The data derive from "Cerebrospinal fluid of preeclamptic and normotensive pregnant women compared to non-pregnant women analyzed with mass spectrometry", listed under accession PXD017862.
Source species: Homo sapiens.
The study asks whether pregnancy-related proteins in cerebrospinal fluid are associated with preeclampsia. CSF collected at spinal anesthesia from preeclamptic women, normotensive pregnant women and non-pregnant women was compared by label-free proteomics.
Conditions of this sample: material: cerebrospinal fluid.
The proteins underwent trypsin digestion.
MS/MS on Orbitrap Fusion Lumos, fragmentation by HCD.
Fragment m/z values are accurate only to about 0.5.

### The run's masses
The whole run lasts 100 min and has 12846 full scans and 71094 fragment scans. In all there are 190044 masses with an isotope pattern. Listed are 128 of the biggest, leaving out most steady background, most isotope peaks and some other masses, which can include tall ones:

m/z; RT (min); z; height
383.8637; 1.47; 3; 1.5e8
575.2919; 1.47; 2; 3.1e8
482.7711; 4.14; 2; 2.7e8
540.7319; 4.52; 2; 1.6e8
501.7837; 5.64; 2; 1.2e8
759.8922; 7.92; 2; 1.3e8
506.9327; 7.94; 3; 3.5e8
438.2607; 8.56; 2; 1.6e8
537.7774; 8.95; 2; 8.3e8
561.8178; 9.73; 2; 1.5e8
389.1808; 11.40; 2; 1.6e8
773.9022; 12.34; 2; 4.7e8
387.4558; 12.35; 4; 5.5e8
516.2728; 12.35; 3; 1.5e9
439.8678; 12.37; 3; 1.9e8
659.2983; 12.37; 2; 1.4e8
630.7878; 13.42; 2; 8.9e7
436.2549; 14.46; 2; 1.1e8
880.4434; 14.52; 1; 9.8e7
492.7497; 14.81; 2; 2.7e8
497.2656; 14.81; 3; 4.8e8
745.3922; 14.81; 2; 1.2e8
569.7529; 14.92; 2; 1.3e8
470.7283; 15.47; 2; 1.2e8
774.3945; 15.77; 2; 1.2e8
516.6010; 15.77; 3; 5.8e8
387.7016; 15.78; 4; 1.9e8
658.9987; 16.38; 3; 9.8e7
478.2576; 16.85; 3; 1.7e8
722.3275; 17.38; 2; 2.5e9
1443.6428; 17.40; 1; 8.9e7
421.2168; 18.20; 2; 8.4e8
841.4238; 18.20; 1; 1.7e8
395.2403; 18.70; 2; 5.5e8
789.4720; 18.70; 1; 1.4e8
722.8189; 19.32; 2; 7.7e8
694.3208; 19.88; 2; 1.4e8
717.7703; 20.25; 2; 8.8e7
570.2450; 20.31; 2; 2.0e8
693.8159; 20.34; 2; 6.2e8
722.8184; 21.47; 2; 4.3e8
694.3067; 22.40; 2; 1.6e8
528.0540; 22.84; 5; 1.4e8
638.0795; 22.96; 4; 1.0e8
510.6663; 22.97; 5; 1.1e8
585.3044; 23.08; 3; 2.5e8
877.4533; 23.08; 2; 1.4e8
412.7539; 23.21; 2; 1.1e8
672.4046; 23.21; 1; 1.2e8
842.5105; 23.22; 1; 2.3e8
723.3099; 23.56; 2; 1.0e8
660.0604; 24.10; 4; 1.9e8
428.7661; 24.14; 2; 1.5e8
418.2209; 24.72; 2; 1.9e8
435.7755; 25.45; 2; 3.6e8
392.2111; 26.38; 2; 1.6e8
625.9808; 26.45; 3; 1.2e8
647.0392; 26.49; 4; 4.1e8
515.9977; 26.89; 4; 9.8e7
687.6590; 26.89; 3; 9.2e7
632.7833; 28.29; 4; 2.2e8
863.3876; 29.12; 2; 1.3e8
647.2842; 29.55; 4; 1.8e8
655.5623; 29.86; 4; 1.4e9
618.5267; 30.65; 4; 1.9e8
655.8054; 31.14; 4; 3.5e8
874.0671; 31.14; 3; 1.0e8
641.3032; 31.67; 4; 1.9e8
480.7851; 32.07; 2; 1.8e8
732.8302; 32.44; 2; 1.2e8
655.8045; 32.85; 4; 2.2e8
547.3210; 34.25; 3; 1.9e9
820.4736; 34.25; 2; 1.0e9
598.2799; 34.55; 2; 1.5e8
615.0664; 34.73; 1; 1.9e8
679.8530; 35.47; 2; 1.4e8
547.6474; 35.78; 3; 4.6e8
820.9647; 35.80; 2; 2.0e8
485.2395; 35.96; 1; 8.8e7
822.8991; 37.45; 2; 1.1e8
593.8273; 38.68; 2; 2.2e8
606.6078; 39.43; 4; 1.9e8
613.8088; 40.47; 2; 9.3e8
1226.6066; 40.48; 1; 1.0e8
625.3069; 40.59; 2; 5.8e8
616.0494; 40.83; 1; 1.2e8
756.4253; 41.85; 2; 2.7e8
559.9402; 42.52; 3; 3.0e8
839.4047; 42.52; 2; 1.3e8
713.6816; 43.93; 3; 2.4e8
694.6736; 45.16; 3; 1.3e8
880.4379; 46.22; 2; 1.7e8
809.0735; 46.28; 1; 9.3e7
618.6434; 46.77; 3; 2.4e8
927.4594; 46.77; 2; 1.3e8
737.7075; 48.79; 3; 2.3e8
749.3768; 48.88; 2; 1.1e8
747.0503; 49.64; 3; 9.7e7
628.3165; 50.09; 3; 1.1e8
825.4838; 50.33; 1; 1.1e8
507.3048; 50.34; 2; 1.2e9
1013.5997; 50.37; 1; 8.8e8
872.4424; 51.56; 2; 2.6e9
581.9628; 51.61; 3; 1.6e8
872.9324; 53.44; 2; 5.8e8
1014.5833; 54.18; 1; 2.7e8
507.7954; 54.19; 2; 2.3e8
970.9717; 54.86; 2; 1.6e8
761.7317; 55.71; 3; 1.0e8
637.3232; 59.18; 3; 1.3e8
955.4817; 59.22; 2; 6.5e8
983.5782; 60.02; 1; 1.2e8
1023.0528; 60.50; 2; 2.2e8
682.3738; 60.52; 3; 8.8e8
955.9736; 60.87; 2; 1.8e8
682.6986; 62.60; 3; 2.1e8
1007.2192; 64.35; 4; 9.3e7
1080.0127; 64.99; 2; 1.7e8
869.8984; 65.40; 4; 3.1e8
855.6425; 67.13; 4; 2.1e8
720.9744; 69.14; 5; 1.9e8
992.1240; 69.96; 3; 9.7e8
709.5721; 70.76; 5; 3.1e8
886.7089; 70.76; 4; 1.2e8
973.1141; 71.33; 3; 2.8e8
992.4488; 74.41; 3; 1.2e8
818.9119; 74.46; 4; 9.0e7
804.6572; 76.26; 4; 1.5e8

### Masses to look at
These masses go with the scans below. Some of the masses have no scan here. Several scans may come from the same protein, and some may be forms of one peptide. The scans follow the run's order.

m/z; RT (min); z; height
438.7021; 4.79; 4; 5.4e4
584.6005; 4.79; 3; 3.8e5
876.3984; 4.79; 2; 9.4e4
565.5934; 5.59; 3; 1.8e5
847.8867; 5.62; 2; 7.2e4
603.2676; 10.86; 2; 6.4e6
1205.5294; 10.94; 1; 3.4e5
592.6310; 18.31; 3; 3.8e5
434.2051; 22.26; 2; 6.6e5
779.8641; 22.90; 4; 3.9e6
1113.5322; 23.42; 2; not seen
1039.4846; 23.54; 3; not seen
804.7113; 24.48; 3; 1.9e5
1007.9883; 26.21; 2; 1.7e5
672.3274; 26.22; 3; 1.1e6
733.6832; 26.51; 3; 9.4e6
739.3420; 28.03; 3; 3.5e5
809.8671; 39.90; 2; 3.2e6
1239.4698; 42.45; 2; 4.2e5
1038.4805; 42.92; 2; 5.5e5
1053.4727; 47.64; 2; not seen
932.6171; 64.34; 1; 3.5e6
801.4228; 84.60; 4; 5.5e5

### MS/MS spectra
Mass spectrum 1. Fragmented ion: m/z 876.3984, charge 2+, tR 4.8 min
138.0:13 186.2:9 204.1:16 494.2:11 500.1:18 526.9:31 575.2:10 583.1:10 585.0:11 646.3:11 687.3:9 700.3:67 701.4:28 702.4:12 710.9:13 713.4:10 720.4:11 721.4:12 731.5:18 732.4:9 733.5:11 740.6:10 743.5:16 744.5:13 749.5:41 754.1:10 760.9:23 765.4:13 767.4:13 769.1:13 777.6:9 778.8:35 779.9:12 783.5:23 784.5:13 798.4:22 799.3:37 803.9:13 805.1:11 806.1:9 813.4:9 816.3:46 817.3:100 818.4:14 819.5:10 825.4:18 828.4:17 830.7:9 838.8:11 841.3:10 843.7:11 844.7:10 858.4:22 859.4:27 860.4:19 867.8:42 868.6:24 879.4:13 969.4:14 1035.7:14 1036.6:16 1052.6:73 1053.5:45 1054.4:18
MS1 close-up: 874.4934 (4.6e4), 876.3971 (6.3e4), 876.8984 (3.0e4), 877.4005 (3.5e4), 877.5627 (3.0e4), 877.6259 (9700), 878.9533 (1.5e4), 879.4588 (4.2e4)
Assigned peaks: [(783.5, "y6"), (1052.6, "y9 +PGD"), (526.9, "y9++"), (700.3, "b6"), (969.4, "b9 +PGD"), (765.4, "y6-H2O"), (867.8, "p-H2O++"), (701.4, "b6 iso1"), (784.5, "y6 iso1"), (1053.5, "y9 iso1")]
Rank 1: VTSC[Carbamidomethyl]HDPGDVEHSRR
Confidence: 90%

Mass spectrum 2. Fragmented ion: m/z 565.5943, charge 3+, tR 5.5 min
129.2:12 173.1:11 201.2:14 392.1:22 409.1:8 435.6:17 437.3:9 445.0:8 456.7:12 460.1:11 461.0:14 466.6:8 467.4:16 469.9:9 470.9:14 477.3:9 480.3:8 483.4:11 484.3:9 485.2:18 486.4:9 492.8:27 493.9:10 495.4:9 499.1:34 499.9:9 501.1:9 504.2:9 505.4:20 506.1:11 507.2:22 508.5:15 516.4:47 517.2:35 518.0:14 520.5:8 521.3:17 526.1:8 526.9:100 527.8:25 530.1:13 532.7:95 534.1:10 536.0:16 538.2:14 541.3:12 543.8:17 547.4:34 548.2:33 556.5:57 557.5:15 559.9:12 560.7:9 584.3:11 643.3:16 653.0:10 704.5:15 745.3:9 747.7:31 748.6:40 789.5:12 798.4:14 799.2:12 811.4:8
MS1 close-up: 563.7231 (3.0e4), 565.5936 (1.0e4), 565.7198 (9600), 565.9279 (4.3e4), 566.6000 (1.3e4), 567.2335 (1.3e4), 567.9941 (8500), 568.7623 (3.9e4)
Assigned peaks: [(526.9, "y9++"), (584.3, "y10++ +D"), (653.0, "y11++ +H"), (704.5, "y12++ +C"), (747.7, "y13++ +S"), (499.1, "y13+++"), (798.4, "y14++ +T"), (532.7, "y14+++"), (201.2, "b2 +VT"), (643.3, "b6"), (456.7, "b9++ +PGD"), (538.2, "y4-NH3"), (173.1, "a2"), (559.9, "p-H2O+++")]
Rank 1: VTSCHDPGDVEHSRR
Confidence: 99%

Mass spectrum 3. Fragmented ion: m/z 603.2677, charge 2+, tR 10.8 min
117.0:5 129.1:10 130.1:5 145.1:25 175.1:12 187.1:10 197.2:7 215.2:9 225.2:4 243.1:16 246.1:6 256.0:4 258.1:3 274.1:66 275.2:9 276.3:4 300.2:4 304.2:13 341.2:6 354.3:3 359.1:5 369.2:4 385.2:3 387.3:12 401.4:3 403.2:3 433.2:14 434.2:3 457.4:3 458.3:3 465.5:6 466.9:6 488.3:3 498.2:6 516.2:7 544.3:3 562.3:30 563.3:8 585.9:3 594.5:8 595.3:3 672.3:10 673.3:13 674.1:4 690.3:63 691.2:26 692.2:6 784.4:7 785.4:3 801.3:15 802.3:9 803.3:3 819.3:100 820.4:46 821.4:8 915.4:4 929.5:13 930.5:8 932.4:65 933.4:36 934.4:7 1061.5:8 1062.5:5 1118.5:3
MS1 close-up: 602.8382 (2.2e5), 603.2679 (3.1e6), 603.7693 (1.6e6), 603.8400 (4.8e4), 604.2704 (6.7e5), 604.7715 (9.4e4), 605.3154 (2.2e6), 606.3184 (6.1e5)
Assigned peaks: [(175.1, "y1 +R"), (304.2, "y2 +E"), (433.2, "y3 +E"), (562.3, "y4 +E"), (690.3, "y5 +Q"), (819.3, "y6 +E"), (932.4, "y7 +L"), (466.9, "y7++"), (1061.5, "y8 +E"), (1118.5, "y9 +G"), (145.1, "b2 +SG"), (274.1, "b3 +E"), (387.3, "b4 +L"), (516.2, "b5 +E"), (544.3, "y4-H2O"), (672.3, "y5-H2O"), (673.3, "y5-NH3"), (801.3, "y6-H2O"), (915.4, "y7-NH3"), (256.0, "b3-H2O"), (369.2, "b4-H2O"), (498.2, "b5-H2O"), (117.0, "a2"), (246.1, "a3"), (359.1, "a4"), (488.3, "a5"), (594.5, "p-H2O++"), (434.2, "y3 iso1"), (563.3, "y4 iso1"), (674.1, "y5-NH3 iso1"), (691.2, "y5 iso1"), (820.4, "y6 iso1"), (933.4, "y7 iso1"), (1062.5, "y8 iso1")]
Rank 1: SGELEQEEER
Confidence: 99%

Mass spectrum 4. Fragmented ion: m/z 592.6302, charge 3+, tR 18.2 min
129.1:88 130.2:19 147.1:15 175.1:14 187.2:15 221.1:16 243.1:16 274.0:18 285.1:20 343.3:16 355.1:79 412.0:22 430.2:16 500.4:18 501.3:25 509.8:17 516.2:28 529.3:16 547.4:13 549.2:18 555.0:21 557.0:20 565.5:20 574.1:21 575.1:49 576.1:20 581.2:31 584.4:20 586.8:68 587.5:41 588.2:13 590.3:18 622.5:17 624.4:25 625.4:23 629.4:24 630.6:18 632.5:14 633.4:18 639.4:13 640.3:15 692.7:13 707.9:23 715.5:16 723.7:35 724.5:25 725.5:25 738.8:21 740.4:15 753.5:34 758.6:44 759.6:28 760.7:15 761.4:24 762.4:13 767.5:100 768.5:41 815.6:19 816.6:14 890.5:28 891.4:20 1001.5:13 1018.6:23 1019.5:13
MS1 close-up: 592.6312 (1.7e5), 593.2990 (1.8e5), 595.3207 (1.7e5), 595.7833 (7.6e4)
Assigned peaks: [(147.1, "y1 +K"), (632.5, "y5"), (761.4, "y6 +E"), (890.5, "y7 +E"), (1018.6, "y8 +Q"), (509.8, "y8++"), (723.7, "y12++"), (767.5, "y13++ +S"), (243.1, "b3 +GGK"), (516.2, "b6 +SGE"), (629.4, "b7 +L"), (815.6, "b15++"), (129.1, "y1-H2O"), (758.6, "b8 or y13-H2O++"), (586.8, "p-H2O+++"), (762.4, "y6 iso1"), (891.4, "y7 iso1"), (1019.5, "y8 iso1")]
Rank 1: GGKSGELEQEEERLSK
Confidence: 99%

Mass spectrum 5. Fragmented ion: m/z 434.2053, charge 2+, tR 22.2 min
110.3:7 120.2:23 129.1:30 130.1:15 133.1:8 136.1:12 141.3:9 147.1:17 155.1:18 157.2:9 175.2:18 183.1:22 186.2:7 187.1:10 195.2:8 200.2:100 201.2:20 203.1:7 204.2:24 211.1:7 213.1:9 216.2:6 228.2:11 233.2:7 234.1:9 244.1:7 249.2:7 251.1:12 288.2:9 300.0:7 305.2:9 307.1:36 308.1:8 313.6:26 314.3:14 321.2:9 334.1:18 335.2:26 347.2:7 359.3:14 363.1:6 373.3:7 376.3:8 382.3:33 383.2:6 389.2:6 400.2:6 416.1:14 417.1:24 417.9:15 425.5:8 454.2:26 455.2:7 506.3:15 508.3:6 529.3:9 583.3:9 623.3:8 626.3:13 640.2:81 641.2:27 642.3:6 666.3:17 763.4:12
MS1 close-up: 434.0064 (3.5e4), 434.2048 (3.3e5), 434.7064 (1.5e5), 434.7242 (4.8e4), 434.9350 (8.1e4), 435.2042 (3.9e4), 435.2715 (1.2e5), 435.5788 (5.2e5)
Assigned peaks: [(147.1, "y1 +K"), (204.2, "y2 +G"), (307.1, "y3 +C"), (454.2, "y4 +F"), (583.3, "y5 +E"), (640.2, "y6 +G"), (228.2, "b2 +NI"), (129.1, "y1-H2O"), (186.2, "y2-H2O"), (187.1, "y2-NH3"), (623.3, "y6-NH3"), (211.1, "b2-NH3"), (200.2, "a2"), (425.5, "p-H2O++"), (120.2, "imm(F)"), (455.2, "y4 iso1"), (641.2, "y6 iso1")]
Rank 1: NIGEFCGK
Confidence: 99%

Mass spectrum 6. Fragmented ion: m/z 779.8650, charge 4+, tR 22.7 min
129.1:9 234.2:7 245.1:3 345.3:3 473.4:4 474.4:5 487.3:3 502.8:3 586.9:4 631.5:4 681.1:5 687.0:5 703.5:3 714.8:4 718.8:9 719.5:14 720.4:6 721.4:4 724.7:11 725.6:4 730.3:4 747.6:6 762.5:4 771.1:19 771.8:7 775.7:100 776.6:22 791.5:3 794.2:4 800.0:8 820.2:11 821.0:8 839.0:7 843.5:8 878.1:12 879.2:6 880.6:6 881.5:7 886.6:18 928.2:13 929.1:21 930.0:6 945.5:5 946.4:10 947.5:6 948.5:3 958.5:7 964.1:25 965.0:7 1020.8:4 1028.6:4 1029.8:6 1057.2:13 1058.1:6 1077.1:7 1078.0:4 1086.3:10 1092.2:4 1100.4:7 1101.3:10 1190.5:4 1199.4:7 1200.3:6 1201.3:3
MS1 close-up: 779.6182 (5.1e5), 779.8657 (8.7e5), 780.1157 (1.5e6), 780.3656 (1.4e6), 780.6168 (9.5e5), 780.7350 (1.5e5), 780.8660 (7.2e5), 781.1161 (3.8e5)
Assigned peaks: [(234.2, "y2 +SK"), (719.5, "y6"), (945.5, "y8 +PE"), (878.1, "y16++"), (964.1, "y18++ +AT"), (1028.6, "y19++ +E"), (1057.2, "y20++ +G"), (843.5, "y24+++"), (886.6, "y25+++ +E"), (245.1, "b2 +ED"), (502.8, "b9++"), (1190.5, "b11 +GE"), (631.5, "b12++ +A"), (881.5, "b17++"), (1086.3, "b21++"), (724.7, "b21+++"), (129.1, "y1-H2O"), (820.2, "y15++ or y23+++"), (928.2, "y17++ or y8-NH3"), (775.7, "p-H2O++++"), (720.4, "y6 iso1")]
Rank 1: EDSKEAEKSGEATDGARPQ[Deamidated]ALPEPMQESK
Confidence: 75%
Lower-ranked matches: EDSKEAEKSGEATDGARPQALPEPMQ[Deamidated]ESK (confidence 10%); anything else (confidence 15%)
Positional isomers that this scan does not fully resolve.

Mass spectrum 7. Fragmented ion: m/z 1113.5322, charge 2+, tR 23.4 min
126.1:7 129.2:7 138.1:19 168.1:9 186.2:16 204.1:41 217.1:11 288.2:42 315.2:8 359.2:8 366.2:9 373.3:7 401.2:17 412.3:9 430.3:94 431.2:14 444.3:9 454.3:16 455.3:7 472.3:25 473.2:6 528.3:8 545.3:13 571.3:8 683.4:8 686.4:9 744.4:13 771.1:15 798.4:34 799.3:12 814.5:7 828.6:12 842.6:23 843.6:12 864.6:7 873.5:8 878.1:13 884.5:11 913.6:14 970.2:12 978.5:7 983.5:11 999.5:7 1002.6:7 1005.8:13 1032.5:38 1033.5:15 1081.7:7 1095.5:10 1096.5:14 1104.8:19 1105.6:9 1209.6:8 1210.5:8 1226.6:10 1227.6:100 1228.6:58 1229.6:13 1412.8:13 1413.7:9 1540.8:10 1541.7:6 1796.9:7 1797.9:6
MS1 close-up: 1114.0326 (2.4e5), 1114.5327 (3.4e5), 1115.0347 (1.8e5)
Assigned peaks: [(204.1, "y2 +GK"), (430.3, "y4 +PE"), (545.3, "y5 +D"), (744.4, "y7 +AQ"), (873.5, "y8 +E"), (1002.6, "y9 +E"), (1227.6, "y12 +PGA"), (1412.8, "y14 +GK"), (1540.8, "y16 +GA"), (771.1, "y16++"), (828.6, "y17++ +D"), (878.1, "y18++ +V"), (913.6, "y19++ +A"), (970.2, "y20++ +L"), (1005.8, "y21++ +A"), (217.1, "b2 +SE"), (288.2, "b3 +A"), (401.2, "b4 +L"), (472.3, "b5 +A"), (571.3, "b6 +V"), (686.4, "b7 +D"), (814.5, "b9 +GA"), (999.5, "b11 +GK"), (1096.5, "b12 +P"), (1796.9, "b19"), (129.2, "y1-H2O"), (186.2, "y2-H2O"), (315.2, "y3-H2O"), (412.3, "y4-H2O"), (528.3, "y5-NH3"), (1209.6, "y12-H2O"), (454.3, "b5-H2O"), (373.3, "a4"), (444.3, "a5"), (1104.8, "p-H2O++"), (431.2, "y4 iso1"), (473.2, "b5 iso1"), (1228.6, "y12 iso1"), (1413.7, "y14 iso1"), (1541.7, "y16 iso1"), (1797.9, "b19 iso1")]
Rank 1: SEALAVDGAGKPGAEEAQDPEGK
Confidence: 99%

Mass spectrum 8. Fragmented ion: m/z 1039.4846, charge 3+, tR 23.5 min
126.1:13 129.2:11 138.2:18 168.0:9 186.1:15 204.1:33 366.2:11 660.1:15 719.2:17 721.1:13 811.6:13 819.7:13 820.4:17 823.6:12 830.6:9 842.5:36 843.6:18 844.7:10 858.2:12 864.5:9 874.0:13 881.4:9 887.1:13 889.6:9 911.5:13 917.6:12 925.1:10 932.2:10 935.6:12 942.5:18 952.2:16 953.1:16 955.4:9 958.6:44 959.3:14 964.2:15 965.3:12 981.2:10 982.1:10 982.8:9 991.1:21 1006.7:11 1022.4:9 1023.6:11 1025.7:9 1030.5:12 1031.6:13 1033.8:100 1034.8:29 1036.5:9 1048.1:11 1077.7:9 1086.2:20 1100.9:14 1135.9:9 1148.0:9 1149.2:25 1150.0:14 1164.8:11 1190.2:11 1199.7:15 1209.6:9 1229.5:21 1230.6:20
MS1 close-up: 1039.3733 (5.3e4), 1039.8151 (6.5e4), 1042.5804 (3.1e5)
Assigned peaks: [(719.2, "y6"), (820.4, "y15++"), (964.2, "y18++ +ATD"), (1100.9, "y21++ +SGE"), (1164.8, "y22++ +K"), (1229.5, "y23++ +E"), (958.6, "y27+++"), (881.4, "b17++"), (1030.5, "b20++ +PQ[Deamidated]A"), (1199.7, "b23++ +LPE"), (129.2, "y1-H2O"), (1077.7, "b21-H2O++"), (1033.8, "p-H2O+++")]
Rank 1: EDSKEAEKSGEATDGARPQ[Deamidated]ALPEPMQESK
Confidence: 40%
Lower-ranked matches: anything else (confidence 60%)

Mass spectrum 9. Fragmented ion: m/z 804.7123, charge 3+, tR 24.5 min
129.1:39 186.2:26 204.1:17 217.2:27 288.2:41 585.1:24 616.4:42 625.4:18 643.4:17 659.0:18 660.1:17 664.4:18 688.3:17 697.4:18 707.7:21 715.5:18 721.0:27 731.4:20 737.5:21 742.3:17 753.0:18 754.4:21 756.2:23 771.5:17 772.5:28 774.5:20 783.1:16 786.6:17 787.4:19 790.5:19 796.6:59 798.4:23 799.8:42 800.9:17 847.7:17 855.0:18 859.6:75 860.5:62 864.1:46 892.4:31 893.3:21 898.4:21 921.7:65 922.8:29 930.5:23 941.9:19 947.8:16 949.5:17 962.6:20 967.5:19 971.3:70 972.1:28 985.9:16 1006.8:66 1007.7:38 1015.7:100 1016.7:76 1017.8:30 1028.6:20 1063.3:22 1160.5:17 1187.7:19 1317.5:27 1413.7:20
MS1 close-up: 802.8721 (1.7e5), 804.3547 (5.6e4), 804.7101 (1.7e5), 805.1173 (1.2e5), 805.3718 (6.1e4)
Compared with scan 7, this peptide measures about 186.07 Da heavier. The peaks in common include scan 7's b2 and b3. Moved by the same mass, divided by the ion's charge: scan 7's y4 to 616.4 (y6 here), y5 to 731.4 (y7 here), y7 to 930.5 (y9 here), y12 to 1413.7 (y14 here), y16++ to 864.1 (y18++ here).
Assigned peaks: [(616.4, "y6"), (731.4, "y7 +D"), (859.6, "y8 +Q"), (930.5, "y9 +A"), (659.0, "y13++"), (1413.7, "y14 +P"), (707.7, "y14++"), (771.5, "y15++ +K"), (799.8, "y16++ +G"), (864.1, "y18++ +GA"), (921.7, "y19++ +D"), (971.3, "y20++ +V"), (1006.8, "y21++ +A"), (1063.3, "y22++ +L"), (217.2, "b2 +SE"), (288.2, "b3 +A"), (742.3, "b16++"), (947.8, "b20++"), (855.0, "y18-H2O++")]
Rank 1: SEALAVDGAGKPGAEEAQDPEGKGE
Confidence: 99%

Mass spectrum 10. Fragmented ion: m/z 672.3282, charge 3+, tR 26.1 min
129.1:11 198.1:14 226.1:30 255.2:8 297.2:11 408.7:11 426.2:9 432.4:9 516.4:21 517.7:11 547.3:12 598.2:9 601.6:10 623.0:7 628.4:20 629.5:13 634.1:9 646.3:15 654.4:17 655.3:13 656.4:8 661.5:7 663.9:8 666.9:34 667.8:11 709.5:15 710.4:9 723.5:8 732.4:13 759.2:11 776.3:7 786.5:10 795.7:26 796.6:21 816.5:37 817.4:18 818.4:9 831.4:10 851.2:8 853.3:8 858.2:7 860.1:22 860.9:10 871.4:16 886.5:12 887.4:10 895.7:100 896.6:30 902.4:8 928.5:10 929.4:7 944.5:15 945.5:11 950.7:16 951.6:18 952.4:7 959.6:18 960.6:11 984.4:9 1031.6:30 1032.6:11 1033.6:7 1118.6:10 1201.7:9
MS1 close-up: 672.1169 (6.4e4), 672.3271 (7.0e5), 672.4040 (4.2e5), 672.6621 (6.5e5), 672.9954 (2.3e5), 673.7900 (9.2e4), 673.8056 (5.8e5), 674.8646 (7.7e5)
Assigned peaks: [(432.4, "y3 +REK"), (547.3, "y4 +D"), (646.3, "y5 +V"), (816.5, "y7 +GL"), (408.7, "y7++"), (944.5, "y8 +Q"), (1031.6, "y9 +S"), (516.4, "y9++"), (1201.7, "y11 +GL"), (601.6, "y11++"), (709.5, "y13++ +SE"), (795.7, "y15++ +GD"), (860.1, "y16++ +E"), (895.7, "y17++ +A"), (959.6, "y18++ +Q"), (226.1, "b2 +PQ"), (297.2, "b3 +A"), (426.2, "b4 +E"), (598.2, "b6 +GD"), (871.4, "b9 +SEG"), (984.4, "b10 +L"), (129.1, "y1-H2O"), (886.5, "y17-H2O++"), (198.1, "a2"), (817.4, "y7 iso1"), (945.5, "y8 iso1"), (1032.6, "y9 iso1")]
Rank 1: PQAEGDSEGLSQGLVDREK
Confidence: 99%

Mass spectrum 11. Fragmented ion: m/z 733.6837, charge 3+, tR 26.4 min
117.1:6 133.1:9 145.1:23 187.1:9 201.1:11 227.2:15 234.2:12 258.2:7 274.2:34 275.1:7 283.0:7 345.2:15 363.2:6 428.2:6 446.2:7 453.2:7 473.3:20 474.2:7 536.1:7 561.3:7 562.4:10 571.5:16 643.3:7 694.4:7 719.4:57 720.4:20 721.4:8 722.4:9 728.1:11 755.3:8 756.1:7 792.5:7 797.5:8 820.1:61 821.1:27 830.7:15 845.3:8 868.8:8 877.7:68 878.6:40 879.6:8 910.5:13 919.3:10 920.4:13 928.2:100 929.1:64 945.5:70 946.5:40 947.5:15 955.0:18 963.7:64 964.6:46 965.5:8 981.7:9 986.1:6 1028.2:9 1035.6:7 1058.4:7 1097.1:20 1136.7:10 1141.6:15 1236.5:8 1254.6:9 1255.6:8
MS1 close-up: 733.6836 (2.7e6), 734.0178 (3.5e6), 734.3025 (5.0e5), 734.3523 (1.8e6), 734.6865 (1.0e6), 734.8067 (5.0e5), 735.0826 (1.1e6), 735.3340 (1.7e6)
Assigned peaks: [(234.2, "y2 +SK"), (363.2, "y3 +E"), (719.4, "y6 +PMQ"), (945.5, "y8 +PE"), (820.1, "y15++"), (877.7, "y16++ +D"), (928.2, "y17++ +T"), (963.7, "y18++ +A"), (1028.2, "y19++ +E"), (145.1, "b2 +SG"), (274.2, "b3 +E"), (345.2, "b4 +A"), (446.2, "b5 +T"), (561.3, "b6 +D"), (845.3, "b9 +GAR"), (1141.6, "b12 +PQA"), (571.5, "b12++"), (1254.6, "b13 +L"), (428.2, "b5-H2O"), (562.4, "b12-H2O++"), (117.1, "a2"), (473.3, "y8++ or y4-H2O"), (919.3, "b18++ or y17-H2O++"), (720.4, "y6 iso1"), (946.5, "y8 iso1"), (1255.6, "b13 iso1")]
Rank 1: SGEATDGARPQALPEPMQESK
Confidence: 99%

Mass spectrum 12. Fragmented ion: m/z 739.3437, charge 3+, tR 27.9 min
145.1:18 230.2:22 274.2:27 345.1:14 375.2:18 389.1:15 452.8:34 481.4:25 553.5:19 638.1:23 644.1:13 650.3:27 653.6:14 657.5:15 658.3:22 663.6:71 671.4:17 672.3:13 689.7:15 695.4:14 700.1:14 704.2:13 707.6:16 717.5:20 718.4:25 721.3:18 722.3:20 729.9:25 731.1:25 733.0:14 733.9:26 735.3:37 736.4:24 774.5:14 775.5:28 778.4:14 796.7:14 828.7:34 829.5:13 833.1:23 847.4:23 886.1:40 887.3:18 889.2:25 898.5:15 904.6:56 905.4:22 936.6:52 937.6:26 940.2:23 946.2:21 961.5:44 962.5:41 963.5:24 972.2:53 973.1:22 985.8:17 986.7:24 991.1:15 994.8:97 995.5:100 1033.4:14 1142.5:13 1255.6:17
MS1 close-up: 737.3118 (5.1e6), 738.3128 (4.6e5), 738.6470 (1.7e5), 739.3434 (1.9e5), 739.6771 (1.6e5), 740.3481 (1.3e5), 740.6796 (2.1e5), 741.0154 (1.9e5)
Against scan 11, the neutral mass is about 16.98 Da heavier. Recurring here: scan 11's b2 and b3. Shifted by that mass, divided by the ion's charge: that scan's y15++ to 828.7, y16++ to 886.1, y17++ to 936.6, y18++ to 972.2.
Assigned peaks: [(735.3, "y6"), (961.5, "y8 +PE"), (481.4, "y8++"), (638.1, "y11++ +Q[Deamidated]AL"), (828.7, "y15++"), (886.1, "y16++ +D"), (936.6, "y17++ +T"), (972.2, "y18++ +A"), (145.1, "b2 +SG"), (274.2, "b3 +E"), (1142.5, "b12"), (1255.6, "b13 +L"), (717.5, "y6-H2O"), (718.4, "y6-NH3"), (847.4, "y7-NH3"), (671.4, "b8-H2O"), (345.1, "b4 or y3-H2O")]
Rank 1: SGEATDGARPQ[Deamidated]ALPEPM[Oxidation]QESK
Confidence: 85%
Lower-ranked matches: anything else (confidence 15%)

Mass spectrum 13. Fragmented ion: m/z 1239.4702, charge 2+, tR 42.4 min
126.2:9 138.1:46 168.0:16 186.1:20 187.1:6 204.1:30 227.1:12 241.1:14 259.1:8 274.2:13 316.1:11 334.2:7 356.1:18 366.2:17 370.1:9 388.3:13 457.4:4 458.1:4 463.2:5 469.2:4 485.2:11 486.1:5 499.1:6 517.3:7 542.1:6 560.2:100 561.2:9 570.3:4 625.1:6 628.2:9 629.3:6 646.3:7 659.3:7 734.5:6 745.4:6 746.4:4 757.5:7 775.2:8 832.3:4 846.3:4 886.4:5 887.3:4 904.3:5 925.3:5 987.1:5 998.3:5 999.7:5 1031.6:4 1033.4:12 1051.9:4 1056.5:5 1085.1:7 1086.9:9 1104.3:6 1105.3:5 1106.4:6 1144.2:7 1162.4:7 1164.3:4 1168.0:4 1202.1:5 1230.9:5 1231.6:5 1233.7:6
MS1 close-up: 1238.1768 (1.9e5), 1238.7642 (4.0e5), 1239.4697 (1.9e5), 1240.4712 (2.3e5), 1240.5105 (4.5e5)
Assigned peaks: [(334.2, "y3 +EEG"), (463.2, "y4 +E"), (560.2, "y5 +P"), (659.3, "y6 +V"), (259.1, "b2 +EE"), (388.3, "b3 +E"), (517.3, "b4 +E"), (646.3, "b5 +E"), (775.2, "b6 +E"), (904.3, "b7 +E"), (1033.4, "b8 +E"), (1162.4, "b9 +E"), (316.1, "y3-H2O"), (241.1, "b2-H2O"), (370.1, "b3-H2O"), (628.2, "b5-H2O"), (886.4, "b7-H2O"), (561.2, "y5 iso1")]
Rank 1: EEEEEEEEEAEAGEEAVPEEEG
Confidence: 99%

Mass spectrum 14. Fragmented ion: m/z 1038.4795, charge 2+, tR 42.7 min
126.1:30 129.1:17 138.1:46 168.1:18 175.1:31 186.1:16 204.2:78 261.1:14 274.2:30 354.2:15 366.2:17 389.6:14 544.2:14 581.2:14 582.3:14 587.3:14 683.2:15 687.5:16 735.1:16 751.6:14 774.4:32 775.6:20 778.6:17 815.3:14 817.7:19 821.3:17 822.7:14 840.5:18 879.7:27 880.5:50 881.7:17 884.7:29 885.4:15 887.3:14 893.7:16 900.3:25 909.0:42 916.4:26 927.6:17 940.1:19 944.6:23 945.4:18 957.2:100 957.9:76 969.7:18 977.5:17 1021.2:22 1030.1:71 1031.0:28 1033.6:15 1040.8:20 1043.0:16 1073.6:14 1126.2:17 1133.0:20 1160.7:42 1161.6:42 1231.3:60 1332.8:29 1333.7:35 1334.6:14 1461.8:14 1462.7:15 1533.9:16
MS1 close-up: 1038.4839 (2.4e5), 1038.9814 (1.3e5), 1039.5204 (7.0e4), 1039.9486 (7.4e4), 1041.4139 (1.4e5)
Assigned peaks: [(175.1, "y1 +R"), (687.5, "y6"), (774.4, "y7 +S"), (944.6, "y9 +GL"), (1073.6, "y10 +E"), (1160.7, "y11 +S"), (1332.8, "y13 +GD"), (1461.8, "y14 +E"), (957.2, "y19++"), (261.1, "b2 +YP"), (544.2, "b5 +GPQ[Deamidated]"), (916.4, "b9"), (927.6, "y9-NH3"), (587.3, "a6"), (775.6, "y7 iso1"), (945.4, "y9 iso1"), (1462.7, "y14 iso1")]
Rank 1: YPGPQ[Deamidated]AEGDSEGLSQGLVDR
Confidence: 85%
Lower-ranked matches: anything else (confidence 15%)

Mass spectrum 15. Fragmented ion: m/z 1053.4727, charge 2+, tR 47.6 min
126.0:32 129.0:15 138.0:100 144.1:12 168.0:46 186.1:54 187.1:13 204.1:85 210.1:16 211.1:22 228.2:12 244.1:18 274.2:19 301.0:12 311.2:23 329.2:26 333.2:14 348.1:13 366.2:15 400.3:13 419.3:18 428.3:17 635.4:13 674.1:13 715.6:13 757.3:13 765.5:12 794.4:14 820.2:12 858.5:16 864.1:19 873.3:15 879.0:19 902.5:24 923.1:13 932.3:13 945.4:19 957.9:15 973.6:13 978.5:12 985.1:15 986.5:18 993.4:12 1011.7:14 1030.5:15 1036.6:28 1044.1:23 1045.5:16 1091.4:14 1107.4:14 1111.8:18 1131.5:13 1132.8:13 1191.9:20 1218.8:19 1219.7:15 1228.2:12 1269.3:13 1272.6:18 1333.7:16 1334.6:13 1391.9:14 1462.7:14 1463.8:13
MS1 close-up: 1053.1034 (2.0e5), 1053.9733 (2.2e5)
Assigned peaks: [(348.1, "y3 +SNK"), (419.3, "y4 +A"), (635.4, "y6 +CL"), (945.4, "y8 +YF"), (1131.5, "y10 +GE"), (1333.7, "y12 +DS"), (1462.7, "y13 +E"), (329.2, "b3 +ITN"), (428.3, "b4 +V"), (244.1, "y2-NH3"), (311.2, "b3-H2O"), (400.3, "a4"), (1334.6, "y12 iso1"), (1463.8, "y13 iso1")]
Rank 1: ITNVSEEDSGEYFCLASNK
Confidence: 98%

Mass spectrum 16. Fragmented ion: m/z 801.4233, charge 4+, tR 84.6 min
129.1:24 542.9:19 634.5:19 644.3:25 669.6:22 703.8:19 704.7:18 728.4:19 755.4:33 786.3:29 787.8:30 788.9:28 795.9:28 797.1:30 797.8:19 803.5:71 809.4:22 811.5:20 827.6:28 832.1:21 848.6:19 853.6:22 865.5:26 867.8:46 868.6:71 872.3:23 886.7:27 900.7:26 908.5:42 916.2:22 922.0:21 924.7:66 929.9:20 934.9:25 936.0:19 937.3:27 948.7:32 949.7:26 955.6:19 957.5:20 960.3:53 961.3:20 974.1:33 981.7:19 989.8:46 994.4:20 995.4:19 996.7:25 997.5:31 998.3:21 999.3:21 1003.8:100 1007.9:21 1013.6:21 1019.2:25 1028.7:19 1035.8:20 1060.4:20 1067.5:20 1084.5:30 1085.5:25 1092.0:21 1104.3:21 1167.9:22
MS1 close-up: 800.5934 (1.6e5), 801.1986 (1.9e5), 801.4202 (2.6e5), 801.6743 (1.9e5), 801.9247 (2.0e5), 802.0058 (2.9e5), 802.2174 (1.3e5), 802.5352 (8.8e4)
Assigned peaks: [(728.4, "y6"), (865.5, "y7 +H"), (803.5, "y14++"), (924.7, "y16++ +IE"), (960.3, "y17++ +A"), (1003.8, "y18++ +S"), (1060.4, "y19++ +L"), (755.4, "b6"), (997.5, "b8 +LE"), (1084.5, "b9 +S"), (542.9, "b9++"), (129.1, "a1"), (797.1, "p-H2O++++"), (998.3, "b8 iso1"), (1085.5, "b9 iso1")]
Rank 1: RPEDQELESLSAIEAELEKVAHQLQALR
Confidence: 99%

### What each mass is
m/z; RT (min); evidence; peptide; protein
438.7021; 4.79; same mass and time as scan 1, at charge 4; VTSC[Carbamidomethyl]HDPGDVEHSRR; SEZ6
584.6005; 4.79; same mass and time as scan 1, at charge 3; VTSC[Carbamidomethyl]HDPGDVEHSRR; SEZ6
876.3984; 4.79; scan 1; VTSC[Carbamidomethyl]HDPGDVEHSRR; SEZ6
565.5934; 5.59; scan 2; VTSCHDPGDVEHSRR; SEZ6
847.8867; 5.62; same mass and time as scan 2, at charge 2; VTSCHDPGDVEHSRR; SEZ6
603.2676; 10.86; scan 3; SGELEQEEER; CHGA
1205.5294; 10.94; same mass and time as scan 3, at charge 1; SGELEQEEER; CHGA
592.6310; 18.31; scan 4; GGKSGELEQEEERLSK; CHGA
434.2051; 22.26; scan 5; NIGEFCGK; C1R
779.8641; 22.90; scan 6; EDSKEAEKSGEATDGARPQ[Deamidated]ALPEPMQESK (site uncertain); CHGA
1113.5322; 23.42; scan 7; SEALAVDGAGKPGAEEAQDPEGK; CHGA
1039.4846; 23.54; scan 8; EDSKEAEKSGEATDGARPQ[Deamidated]ALPEPMQESK (only a guess); CHGA, if the peptide is right
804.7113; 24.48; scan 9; SEALAVDGAGKPGAEEAQDPEGKGE; CHGA
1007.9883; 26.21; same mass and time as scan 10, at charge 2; PQAEGDSEGLSQGLVDREK; CHGA
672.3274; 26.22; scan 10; PQAEGDSEGLSQGLVDREK; CHGA
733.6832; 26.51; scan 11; SGEATDGARPQALPEPMQESK; CHGA
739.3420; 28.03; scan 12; SGEATDGARPQ[Deamidated]ALPEPM[Oxidation]QESK; CHGA
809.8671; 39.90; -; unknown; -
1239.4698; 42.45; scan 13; EEEEEEEEEAEAGEEAVPEEEG; CHGA
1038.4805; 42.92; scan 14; YPGPQ[Deamidated]AEGDSEGLSQGLVDR; CHGA
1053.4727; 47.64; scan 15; ITNVSEEDSGEYFCLASNK; NFASC
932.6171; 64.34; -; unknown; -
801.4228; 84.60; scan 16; RPEDQELESLSAIEAELEKVAHQLQALR; CHGA

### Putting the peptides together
- Scans 3, 4, 6, 7, 9, 10, 11, 12, 13, 14 and 16: 10 peptides of Chromogranin-A (CHGA, P10645). These scans cover residues 134-162, 194-215, 228-249, 272-296, 319-334 and 428-455 of its 457 residues. Scan 8 may belong here too.